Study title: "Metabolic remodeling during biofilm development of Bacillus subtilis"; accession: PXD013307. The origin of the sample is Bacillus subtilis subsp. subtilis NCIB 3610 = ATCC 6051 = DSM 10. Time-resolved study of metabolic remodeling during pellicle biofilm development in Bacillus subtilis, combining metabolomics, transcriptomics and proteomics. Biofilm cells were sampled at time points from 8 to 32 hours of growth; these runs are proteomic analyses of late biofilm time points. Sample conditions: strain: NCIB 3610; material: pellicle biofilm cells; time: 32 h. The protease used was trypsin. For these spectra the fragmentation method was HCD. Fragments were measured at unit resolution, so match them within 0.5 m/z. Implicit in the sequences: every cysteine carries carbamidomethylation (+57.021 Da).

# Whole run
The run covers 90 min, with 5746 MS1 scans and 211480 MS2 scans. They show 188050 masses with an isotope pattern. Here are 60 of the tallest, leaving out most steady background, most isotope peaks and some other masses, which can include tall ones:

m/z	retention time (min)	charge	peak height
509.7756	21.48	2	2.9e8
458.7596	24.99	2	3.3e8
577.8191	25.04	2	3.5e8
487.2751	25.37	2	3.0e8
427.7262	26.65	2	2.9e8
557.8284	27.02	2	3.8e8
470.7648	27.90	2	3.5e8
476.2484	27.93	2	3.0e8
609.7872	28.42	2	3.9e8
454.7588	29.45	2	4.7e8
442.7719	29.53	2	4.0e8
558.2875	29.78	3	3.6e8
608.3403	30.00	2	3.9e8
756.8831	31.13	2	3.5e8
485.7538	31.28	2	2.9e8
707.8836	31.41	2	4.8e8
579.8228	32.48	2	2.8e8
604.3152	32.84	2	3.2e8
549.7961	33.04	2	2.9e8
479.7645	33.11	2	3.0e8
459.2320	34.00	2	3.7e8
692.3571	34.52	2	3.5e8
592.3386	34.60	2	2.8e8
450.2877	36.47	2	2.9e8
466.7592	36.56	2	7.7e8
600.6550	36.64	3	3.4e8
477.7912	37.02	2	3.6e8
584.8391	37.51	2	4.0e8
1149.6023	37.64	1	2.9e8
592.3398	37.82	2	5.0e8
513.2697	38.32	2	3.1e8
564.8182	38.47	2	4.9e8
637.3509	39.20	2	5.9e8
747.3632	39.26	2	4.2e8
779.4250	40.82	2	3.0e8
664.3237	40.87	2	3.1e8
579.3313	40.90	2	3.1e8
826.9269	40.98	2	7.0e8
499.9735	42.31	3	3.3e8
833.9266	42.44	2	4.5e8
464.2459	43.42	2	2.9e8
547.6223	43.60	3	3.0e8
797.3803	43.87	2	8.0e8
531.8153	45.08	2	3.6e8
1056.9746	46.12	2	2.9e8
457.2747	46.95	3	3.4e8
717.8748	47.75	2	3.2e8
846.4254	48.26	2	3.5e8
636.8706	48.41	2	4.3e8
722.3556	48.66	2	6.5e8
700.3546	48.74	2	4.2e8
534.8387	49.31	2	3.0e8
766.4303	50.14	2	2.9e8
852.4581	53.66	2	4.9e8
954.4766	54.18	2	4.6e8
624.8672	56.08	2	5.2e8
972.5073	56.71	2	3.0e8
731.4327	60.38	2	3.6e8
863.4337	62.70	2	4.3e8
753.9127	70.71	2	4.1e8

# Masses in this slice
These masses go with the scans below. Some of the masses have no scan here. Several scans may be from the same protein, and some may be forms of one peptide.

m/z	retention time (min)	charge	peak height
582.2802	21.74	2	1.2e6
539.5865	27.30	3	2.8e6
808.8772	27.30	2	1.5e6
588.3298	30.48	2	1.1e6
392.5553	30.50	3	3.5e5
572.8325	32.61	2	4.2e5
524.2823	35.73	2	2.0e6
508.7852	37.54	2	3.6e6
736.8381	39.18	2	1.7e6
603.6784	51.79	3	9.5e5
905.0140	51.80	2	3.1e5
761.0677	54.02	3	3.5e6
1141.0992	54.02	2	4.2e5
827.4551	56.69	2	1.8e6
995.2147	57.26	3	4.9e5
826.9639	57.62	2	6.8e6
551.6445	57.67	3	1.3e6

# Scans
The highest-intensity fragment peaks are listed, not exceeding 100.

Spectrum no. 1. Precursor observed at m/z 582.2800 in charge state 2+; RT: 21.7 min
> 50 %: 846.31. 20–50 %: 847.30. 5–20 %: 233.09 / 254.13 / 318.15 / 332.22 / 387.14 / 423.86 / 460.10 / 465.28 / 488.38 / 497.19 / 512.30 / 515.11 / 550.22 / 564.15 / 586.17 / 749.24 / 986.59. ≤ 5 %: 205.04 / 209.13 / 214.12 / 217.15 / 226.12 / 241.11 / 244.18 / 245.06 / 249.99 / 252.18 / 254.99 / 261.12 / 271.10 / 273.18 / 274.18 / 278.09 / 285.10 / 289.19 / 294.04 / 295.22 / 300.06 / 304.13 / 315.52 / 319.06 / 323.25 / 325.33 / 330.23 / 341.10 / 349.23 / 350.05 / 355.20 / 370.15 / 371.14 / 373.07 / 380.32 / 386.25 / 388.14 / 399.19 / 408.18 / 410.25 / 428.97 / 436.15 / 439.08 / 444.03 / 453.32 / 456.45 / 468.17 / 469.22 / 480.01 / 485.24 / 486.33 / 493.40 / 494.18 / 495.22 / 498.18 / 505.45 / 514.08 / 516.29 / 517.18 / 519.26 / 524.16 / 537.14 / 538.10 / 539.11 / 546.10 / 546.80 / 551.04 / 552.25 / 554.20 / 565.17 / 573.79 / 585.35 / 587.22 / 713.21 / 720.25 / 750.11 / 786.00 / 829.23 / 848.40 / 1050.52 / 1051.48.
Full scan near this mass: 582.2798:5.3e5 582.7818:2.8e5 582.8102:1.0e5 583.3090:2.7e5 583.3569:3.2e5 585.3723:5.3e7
Assigned peaks: 387.14 (y3), 515.11 (y4), 586.17 (y5), 749.24 (y6), 846.31 (y7), 423.86 (y7(2+)), 1050.52 (y9), 318.15 (b3), 370.15 (y3-NH3), 829.23 (y7-NH3), 550.22 (a5), 497.19 (y4-H2O or y8(2+)), 371.14 (y3-NH3 isotope), 388.14 (y3 isotope), 516.29 (y4 isotope), 587.22 (y5 isotope), 750.11 (y6 isotope), 847.30 (y7 isotope)
Likeliest peptide: IGM(+15.99)PYAQPDR
Confidence in the match: almost certain, 99%
Close rivals: none

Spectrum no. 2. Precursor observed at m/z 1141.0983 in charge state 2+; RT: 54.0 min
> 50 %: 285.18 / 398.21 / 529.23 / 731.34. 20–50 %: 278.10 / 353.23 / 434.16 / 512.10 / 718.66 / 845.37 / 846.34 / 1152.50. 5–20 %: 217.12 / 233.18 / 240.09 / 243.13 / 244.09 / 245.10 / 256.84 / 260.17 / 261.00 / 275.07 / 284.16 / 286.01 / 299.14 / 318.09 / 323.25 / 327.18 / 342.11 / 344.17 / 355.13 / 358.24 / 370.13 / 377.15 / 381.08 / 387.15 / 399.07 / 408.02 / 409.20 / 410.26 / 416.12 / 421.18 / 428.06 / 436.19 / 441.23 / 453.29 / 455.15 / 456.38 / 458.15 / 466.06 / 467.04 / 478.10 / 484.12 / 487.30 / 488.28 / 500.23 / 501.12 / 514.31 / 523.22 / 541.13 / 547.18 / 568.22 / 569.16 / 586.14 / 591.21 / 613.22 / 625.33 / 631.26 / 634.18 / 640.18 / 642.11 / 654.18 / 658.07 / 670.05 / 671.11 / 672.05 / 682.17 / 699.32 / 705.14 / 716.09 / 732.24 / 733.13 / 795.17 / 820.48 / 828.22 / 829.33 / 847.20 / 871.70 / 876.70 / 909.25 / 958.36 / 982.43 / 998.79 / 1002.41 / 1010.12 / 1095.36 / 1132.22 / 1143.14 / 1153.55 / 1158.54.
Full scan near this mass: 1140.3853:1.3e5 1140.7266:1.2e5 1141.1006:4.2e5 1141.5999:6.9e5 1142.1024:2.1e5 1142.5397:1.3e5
Assigned peaks: 278.10 (y2), 377.15 (y3), 434.16 (y4), 547.18 (y5), 634.18 (y6), 731.34 (y7), 845.37 (y8), 958.36 (y9), 1152.50 (y11), 820.48 (y16(2+)), 285.18 (b3), 398.21 (b4), 529.23 (b5), 699.32 (b7), 846.34 (b8), 260.17 (y2-H2O), 416.12 (y4-H2O), 381.08 (b4-NH3), 512.10 (b5-NH3), 625.33 (b6-NH3), 829.33 (b8-NH3), 982.43 (b10-H2O), 370.13 (a4), 501.12 (a5), 718.66 (y14(2+) or b14(2+)), 1132.22 (p-H2O(2+)), 399.07 (b4 isotope), 732.24 (y7 isotope), 847.20 (b8 isotope), 1153.55 (y11 isotope)
Likeliest peptide: ANVLMIGFPGEGHINPSIGVMK
Confidence in the match: almost certain, 99%
Close rivals: none

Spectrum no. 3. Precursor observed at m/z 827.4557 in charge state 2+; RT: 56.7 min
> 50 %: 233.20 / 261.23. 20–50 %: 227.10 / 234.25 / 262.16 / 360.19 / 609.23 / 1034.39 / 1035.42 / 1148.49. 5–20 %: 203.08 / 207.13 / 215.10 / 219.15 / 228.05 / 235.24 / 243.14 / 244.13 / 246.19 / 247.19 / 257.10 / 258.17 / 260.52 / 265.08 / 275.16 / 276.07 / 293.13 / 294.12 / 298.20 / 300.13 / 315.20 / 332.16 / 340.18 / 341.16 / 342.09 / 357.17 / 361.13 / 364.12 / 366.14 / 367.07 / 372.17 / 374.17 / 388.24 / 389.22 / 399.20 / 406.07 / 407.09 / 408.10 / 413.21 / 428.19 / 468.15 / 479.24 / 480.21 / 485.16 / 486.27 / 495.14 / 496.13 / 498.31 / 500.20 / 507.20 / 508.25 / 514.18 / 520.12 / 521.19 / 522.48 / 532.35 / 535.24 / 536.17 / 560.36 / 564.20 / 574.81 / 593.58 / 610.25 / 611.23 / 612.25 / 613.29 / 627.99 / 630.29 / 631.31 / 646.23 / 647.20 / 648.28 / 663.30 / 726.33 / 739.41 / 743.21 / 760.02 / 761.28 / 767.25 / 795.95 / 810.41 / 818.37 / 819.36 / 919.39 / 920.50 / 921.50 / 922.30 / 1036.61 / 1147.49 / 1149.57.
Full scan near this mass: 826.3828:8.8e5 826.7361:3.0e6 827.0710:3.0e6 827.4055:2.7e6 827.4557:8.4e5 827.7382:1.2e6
Assigned peaks: 275.16 (y2), 388.24 (y3), 535.24 (y4), 663.30 (y5), 919.39 (y8), 1034.39 (y9), 1147.49 (y10), 261.23 (b2), 360.19 (b3), 507.20 (b4), 257.10 (y2-H2O), 258.17 (y2-NH3), 646.23 (y5-NH3), 243.14 (b2-H2O), 233.20 (a2), 332.16 (a3), 479.24 (a4)
Likeliest peptide: FLVFLN(+0.98)GAQQFIQK
Confidence in the match: highly likely, 95%
Close rivals: none

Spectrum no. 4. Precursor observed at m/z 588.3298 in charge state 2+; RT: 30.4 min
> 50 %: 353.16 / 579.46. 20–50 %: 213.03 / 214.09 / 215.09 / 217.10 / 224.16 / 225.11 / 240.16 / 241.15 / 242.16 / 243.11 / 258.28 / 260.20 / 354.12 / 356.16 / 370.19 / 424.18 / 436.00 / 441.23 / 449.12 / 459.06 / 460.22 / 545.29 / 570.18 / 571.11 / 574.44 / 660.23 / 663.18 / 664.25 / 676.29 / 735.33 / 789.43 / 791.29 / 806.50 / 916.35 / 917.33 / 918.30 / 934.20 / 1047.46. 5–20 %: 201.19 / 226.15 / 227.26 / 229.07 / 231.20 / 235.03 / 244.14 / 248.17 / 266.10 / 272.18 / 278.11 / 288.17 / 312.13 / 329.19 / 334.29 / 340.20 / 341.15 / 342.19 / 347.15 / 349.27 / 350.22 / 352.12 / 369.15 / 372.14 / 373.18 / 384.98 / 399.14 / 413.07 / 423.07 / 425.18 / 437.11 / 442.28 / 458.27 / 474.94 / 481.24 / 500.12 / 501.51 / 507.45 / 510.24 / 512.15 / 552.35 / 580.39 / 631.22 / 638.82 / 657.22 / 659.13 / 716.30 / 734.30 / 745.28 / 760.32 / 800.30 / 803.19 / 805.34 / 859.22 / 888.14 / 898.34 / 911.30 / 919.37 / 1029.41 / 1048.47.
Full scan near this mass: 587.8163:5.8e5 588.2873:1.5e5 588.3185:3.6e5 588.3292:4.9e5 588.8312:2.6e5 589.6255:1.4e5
Assigned peaks: 260.20 (y2), 373.18 (y3), 676.29 (y6), 789.43 (y7), 918.30 (y8), 1047.46 (y9), 500.12 (b4), 716.30 (b6), 803.19 (b7), 916.35 (b8), 1029.41 (b9), 242.16 (y2-H2O), 240.16 (b2-H2O), 369.15 (b3-H2O), 370.19 (b3-NH3), 898.34 (b8-H2O), 579.46 (p-H2O(2+)), 919.37 (y8 isotope), 1048.47 (y9 isotope)
Likeliest peptide: KEELSESLLK
Confidence in the match: almost certain, 99%
Close rivals: none

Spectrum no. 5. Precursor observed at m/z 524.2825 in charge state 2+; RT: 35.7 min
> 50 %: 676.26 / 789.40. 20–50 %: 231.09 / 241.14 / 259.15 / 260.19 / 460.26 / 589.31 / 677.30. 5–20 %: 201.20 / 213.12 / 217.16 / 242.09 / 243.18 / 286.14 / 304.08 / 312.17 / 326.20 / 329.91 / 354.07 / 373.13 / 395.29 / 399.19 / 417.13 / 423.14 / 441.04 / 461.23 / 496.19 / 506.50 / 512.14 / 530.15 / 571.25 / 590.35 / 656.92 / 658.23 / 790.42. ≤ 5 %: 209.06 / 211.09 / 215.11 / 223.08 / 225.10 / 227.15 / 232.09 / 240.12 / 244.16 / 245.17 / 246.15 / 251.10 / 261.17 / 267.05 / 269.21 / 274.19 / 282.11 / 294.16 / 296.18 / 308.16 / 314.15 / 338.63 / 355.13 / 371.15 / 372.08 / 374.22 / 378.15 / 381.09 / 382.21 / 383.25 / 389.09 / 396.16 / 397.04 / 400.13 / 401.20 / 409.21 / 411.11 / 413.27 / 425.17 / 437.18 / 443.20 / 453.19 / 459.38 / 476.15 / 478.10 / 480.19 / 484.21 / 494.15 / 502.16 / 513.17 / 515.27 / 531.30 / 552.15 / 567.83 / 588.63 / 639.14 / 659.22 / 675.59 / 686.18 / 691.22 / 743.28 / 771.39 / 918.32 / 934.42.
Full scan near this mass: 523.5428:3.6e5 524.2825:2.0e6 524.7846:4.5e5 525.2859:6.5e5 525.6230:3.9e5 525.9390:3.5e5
Relative to scan 4, the neutral mass is about 128.09 Da lighter. The peaks in common include scan 4's y2, y6 and y7.
Assigned peaks: 260.19 (y2), 460.26 (y4), 589.31 (y5), 676.26 (y6), 789.40 (y7), 395.29 (y7(2+)), 259.15 (b2), 443.20 (y4-NH3), 241.14 (b2-H2O), 354.07 (b3-H2O), 231.09 (a2), 355.13 (b3-H2O isotope), 461.23 (y4 isotope), 590.35 (y5 isotope), 677.30 (y6 isotope), 790.42 (y7 isotope)
Likeliest peptide: EELSESLLK
Confidence in the match: almost certain, 99%
Close rivals: none

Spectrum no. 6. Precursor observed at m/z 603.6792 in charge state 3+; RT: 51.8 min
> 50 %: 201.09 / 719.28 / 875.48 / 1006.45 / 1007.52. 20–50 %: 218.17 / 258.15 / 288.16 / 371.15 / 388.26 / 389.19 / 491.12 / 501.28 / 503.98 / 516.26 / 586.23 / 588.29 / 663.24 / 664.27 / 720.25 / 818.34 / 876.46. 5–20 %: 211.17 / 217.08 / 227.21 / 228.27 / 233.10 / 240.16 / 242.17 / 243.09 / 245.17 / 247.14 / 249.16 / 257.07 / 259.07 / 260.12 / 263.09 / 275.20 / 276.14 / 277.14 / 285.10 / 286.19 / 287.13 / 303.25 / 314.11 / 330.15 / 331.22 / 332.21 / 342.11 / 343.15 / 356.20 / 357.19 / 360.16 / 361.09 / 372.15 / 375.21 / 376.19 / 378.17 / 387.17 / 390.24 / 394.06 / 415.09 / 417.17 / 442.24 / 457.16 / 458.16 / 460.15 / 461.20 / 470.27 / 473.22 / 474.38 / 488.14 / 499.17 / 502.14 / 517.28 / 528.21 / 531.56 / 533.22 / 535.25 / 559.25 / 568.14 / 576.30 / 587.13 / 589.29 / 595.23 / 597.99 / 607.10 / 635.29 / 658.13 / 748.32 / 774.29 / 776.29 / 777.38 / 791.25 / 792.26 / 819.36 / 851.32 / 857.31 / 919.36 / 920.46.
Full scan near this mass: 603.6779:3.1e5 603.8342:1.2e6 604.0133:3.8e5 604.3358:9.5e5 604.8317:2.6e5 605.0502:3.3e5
Relative to scan 3, this peptide measures about 155.12 Da heavier. Shared peaks include that scan's y2, y3, y4 and y8.
Assigned peaks: 275.20 (y2), 388.26 (y3), 535.25 (y4), 791.25 (y6), 919.36 (y8), 460.15 (y8(2+)), 417.17 (b3), 516.26 (b4), 776.29 (b6), 474.38 (b8(2+)), 257.07 (y2-H2O), 371.15 (y3-NH3), 774.29 (y6-NH3), 499.17 (b4-NH3), 635.29 (a5), 748.32 (a6), 663.24 (y5 or b5), 777.38 (b6 isotope), 920.46 (y8 isotope)
Likeliest peptide: RFLVFLNGAQQFIQK
Confidence in the match: almost certain, 99%
Close rivals: none

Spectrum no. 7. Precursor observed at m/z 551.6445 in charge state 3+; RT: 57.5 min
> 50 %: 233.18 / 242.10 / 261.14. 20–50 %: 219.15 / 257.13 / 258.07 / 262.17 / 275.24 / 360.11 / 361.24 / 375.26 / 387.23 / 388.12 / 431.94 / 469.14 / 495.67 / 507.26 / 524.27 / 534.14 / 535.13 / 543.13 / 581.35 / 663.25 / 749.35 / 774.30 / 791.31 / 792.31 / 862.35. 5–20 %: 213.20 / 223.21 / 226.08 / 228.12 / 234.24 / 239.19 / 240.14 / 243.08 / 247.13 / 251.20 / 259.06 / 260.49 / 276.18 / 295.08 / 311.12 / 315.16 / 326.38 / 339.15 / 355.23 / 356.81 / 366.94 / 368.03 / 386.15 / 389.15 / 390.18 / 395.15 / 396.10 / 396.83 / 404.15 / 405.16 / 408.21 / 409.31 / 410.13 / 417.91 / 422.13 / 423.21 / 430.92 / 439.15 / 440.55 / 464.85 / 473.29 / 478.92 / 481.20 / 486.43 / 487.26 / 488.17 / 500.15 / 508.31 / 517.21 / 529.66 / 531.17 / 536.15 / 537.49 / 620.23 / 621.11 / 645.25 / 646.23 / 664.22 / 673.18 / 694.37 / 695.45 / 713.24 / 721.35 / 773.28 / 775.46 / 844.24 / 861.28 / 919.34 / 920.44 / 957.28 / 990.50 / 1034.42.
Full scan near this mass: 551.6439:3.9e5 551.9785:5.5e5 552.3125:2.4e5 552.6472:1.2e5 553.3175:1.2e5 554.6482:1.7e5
Compared with scan 3, this peptide measures about 0.99 Da lighter. The peaks in common include that scan's b2, b3, b4, y3, y4, y5 and y8.
Assigned peaks: 388.12 (y3), 535.13 (y4), 663.25 (y5), 919.34 (y8), 261.14 (b2), 360.11 (b3), 507.26 (b4), 620.23 (b5), 990.50 (b9), 495.67 (b9(2+)), 258.07 (y2-NH3), 645.25 (y5-H2O), 646.23 (y5-NH3), 233.18 (a2), 431.94 (y7(2+) or b8(2+)), 517.21 (y9(2+) or y4-H2O), 791.31 (y6 or b7), 862.35 (y7 or b8), 508.31 (b4 isotope), 536.15 (y4 isotope), 664.22 (y5 isotope)
Likeliest peptide: FLVFLNGAQQFIQK
Confidence in the match: almost certain, 99%
Close rivals: none

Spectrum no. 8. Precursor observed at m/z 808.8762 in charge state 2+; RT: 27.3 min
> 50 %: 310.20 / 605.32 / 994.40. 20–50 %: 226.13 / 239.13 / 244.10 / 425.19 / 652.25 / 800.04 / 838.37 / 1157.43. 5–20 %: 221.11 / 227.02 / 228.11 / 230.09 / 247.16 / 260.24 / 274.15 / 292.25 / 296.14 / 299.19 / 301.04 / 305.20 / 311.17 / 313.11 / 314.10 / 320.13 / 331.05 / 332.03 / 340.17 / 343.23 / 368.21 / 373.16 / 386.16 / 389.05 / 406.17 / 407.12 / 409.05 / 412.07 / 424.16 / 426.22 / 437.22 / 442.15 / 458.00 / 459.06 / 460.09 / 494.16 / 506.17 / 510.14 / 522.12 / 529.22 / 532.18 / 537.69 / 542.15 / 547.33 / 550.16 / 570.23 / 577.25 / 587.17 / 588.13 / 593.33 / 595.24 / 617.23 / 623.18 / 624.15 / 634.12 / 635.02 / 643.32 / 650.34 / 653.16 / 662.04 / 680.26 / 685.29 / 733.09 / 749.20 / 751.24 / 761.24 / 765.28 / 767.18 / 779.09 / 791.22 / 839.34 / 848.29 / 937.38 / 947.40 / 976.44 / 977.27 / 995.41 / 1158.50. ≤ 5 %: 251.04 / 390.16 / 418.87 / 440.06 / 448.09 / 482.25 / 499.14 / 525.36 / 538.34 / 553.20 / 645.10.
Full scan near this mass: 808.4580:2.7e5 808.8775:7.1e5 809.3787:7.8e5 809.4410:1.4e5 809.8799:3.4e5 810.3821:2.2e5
Assigned peaks: 310.20 (y2), 425.19 (y3), 538.34 (y4), 652.25 (y5), 767.18 (y6), 838.37 (y7), 937.38 (y8), 994.40 (y9), 1157.43 (y10), 643.32 (y11(2+)), 332.03 (b3), 460.09 (b4), 623.18 (b5), 680.26 (b6), 407.12 (y3-H2O), 976.44 (y9-H2O), 442.15 (b4-H2O), 605.32 (b5-H2O), 761.24 (b7-H2O), 947.40 (b9-H2O), 595.24 (a5), 751.24 (a7), 800.04 (p-H2O(2+)), 426.22 (y3 isotope), 624.15 (b5 isotope), 653.16 (y5 isotope), 839.34 (y7 isotope), 995.41 (y9 isotope), 1158.50 (y10 isotope)
Likeliest peptide: ESDKYGVADNIDYK
Confidence in the match: almost certain, 99%
Close rivals: none

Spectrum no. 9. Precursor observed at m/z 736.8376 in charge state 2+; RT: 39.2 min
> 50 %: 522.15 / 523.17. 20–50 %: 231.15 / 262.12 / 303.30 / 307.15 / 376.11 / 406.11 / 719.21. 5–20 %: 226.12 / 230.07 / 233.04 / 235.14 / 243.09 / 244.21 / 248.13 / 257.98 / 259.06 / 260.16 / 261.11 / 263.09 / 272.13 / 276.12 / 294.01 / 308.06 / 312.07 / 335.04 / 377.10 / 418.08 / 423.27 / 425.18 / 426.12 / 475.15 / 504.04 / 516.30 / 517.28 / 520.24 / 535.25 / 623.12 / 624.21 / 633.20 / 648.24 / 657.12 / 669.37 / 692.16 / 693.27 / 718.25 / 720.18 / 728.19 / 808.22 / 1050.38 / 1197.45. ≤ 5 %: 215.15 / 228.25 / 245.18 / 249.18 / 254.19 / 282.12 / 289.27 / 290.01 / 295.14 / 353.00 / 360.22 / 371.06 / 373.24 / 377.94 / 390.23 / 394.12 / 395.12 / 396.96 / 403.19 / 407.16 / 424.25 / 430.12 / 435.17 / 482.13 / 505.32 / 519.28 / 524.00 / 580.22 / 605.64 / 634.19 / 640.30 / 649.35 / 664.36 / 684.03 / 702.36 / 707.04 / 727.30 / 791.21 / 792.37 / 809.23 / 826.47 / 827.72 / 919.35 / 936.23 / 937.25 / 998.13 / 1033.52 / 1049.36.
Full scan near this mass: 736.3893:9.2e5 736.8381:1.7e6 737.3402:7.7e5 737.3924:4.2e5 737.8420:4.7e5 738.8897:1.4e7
Assigned peaks: 307.15 (y2), 535.25 (y4), 648.24 (y5), 1050.38 (y8), 1197.45 (y9), 276.12 (b2), 423.27 (b3), 290.01 (y2-NH3), 919.35 (y7-NH3), 257.98 (b2-H2O), 1049.36 (b8-H2O), 248.13 (a2), 406.11 (y3 or b3-NH3), 808.22 (y6 or b6-NH3), 649.35 (y5 isotope)
Likeliest peptide: QFFNQCLEVCK
Confidence in the match: almost certain, 99%
Close rivals: none

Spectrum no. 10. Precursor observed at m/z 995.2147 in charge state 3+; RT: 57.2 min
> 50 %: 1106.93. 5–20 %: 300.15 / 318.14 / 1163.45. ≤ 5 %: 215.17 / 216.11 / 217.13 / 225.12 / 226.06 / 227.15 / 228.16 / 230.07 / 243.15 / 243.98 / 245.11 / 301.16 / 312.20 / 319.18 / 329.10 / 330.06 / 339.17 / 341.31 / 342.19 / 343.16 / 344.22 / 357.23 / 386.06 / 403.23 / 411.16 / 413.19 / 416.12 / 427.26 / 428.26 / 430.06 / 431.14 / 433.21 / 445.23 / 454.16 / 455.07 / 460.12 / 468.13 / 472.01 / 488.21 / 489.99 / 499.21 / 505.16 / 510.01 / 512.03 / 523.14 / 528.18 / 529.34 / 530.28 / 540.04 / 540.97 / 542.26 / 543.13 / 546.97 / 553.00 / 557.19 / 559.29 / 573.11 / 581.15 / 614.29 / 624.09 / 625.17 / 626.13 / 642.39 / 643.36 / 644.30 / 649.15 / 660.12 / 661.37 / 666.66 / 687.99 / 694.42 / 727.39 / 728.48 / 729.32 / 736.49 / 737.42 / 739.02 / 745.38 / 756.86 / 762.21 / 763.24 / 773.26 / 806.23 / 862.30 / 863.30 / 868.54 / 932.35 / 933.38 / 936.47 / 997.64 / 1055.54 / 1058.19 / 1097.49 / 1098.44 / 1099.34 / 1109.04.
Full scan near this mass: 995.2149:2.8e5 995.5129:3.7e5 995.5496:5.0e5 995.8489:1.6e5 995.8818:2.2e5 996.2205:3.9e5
Assigned peaks: 529.34 (y4), 318.14 (b3), 431.14 (b4), 660.12 (b6), 1106.93 (b19(2+)), 1163.45 (b20(2+)), 300.15 (b3-H2O), 413.19 (b4-H2O), 528.18 (b5-NH3)
Likeliest peptide: TSELNDIPENFIVRPYVPQLEILKR
Confidence in the match: almost certain, 99%
Close rivals: none

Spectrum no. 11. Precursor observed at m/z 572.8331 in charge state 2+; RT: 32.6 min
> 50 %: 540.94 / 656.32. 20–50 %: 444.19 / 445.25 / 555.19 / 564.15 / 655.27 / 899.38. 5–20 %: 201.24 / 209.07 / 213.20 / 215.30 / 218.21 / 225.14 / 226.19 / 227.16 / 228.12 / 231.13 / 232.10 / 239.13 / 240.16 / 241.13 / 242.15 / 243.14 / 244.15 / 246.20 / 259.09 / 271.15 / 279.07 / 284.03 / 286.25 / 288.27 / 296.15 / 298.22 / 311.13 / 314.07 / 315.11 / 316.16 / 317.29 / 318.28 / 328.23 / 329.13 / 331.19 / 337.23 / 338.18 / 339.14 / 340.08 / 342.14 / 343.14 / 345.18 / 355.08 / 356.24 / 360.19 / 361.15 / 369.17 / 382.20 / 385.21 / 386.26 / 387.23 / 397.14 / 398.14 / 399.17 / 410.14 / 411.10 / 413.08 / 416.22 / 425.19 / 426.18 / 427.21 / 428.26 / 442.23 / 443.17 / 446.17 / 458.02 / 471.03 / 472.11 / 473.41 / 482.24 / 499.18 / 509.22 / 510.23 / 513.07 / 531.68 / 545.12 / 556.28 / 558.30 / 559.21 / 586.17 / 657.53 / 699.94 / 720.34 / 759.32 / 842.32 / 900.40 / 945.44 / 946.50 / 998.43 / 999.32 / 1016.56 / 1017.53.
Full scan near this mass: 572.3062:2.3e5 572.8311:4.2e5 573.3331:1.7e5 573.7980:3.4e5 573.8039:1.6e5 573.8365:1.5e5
Assigned peaks: 246.20 (y2), 317.29 (y3), 759.32 (y7), 945.44 (y9), 1016.56 (y10), 271.15 (b3), 586.17 (b6), 899.38 (b9), 369.17 (b4-NH3), 243.14 (a3), 473.41 (y9(2+) or b5), 564.15 (p-H2O(2+)), 900.40 (b9 isotope), 946.50 (y9 isotope), 1017.53 (y10 isotope)
Likeliest peptide: KAADSILEAVK
Confidence in the match: almost certain, 99%
Close rivals: none

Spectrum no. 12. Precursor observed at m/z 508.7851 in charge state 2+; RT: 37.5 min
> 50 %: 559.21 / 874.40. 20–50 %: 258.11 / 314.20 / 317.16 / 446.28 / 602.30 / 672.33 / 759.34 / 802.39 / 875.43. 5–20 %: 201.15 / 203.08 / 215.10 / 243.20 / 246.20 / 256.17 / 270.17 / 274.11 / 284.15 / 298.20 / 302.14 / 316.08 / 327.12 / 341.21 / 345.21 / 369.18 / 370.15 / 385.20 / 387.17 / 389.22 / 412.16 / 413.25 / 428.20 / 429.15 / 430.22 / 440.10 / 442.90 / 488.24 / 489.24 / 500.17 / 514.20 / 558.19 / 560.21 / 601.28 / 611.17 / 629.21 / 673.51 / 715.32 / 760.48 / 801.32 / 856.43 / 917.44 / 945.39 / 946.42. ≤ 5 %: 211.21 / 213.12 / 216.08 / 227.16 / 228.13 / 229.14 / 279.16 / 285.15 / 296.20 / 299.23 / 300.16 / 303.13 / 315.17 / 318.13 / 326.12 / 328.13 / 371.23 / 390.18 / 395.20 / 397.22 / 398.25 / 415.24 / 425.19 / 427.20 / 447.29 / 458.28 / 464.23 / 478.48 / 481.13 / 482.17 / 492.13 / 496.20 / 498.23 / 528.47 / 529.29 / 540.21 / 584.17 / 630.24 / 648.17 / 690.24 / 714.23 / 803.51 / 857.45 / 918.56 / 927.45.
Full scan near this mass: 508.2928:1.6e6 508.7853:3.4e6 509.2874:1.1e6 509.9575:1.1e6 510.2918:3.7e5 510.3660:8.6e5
Compared with scan 11, the neutral mass is about 128.10 Da lighter. Recurring here: scan 11's y2, y3, y7 and y9. Shifted by that mass: scan 11's b6 to 458.28 (b5 here).
Assigned peaks: 246.20 (y2), 317.16 (y3), 446.28 (y4), 559.21 (y5), 672.33 (y6), 759.34 (y7), 874.40 (y8), 945.39 (y9), 258.11 (b3), 345.21 (b4), 458.28 (b5), 300.16 (y3-NH3), 428.20 (y4-H2O), 856.43 (y8-H2O), 927.45 (y9-H2O), 327.12 (b4-H2O), 440.10 (b5-H2O), 447.29 (y4 isotope), 560.21 (y5 isotope), 673.51 (y6 isotope), 760.48 (y7 isotope), 875.43 (y8 isotope), 946.42 (y9 isotope)
Likeliest peptide: AADSILEAVK
Confidence in the match: almost certain, 99%
Close rivals: none

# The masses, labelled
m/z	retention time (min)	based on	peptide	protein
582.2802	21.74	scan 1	IGM(+15.99)PYAQPDR	sunI
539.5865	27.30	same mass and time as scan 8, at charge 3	ESDKYGVADNIDYK	sunI
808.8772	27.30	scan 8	ESDKYGVADNIDYK	sunI
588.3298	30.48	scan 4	KEELSESLLK	yojK
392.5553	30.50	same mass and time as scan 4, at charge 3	KEELSESLLK	yojK
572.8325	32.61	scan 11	KAADSILEAVK	yojK
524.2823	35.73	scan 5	EELSESLLK	yojK
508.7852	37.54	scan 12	AADSILEAVK	yojK
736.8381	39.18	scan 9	QFFNQCLEVCK	yojK
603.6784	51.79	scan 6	RFLVFLNGAQQFIQK	sunI
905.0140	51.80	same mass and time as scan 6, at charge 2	RFLVFLNGAQQFIQK	sunI
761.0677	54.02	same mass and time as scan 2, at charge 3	ANVLMIGFPGEGHINPSIGVMK	yojK
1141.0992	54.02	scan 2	ANVLMIGFPGEGHINPSIGVMK	yojK
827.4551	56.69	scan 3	FLVFLN(+0.98)GAQQFIQK	sunI
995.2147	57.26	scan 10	TSELNDIPENFIVRPYVPQLEILKR	yojK
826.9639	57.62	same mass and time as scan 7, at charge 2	FLVFLNGAQQFIQK	sunI
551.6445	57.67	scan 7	FLVFLNGAQQFIQK	sunI

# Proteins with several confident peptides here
- Scans 1, 3, 6, 7 and 8: 4 peptides of Sublancin immunity protein SunI (sunI, O31989). These scans cover residues 53-76 and 85-99 of its 105 residues.
- Scans 2, 4, 5, 9, 10, 11 and 12: 7 peptides of Uncharacterized UDP-glucosyltransferase YojK (yojK, O31853). These scans cover residues 2-23, 247-257, 273-297, 347-356 and 387-397 of its 405 residues.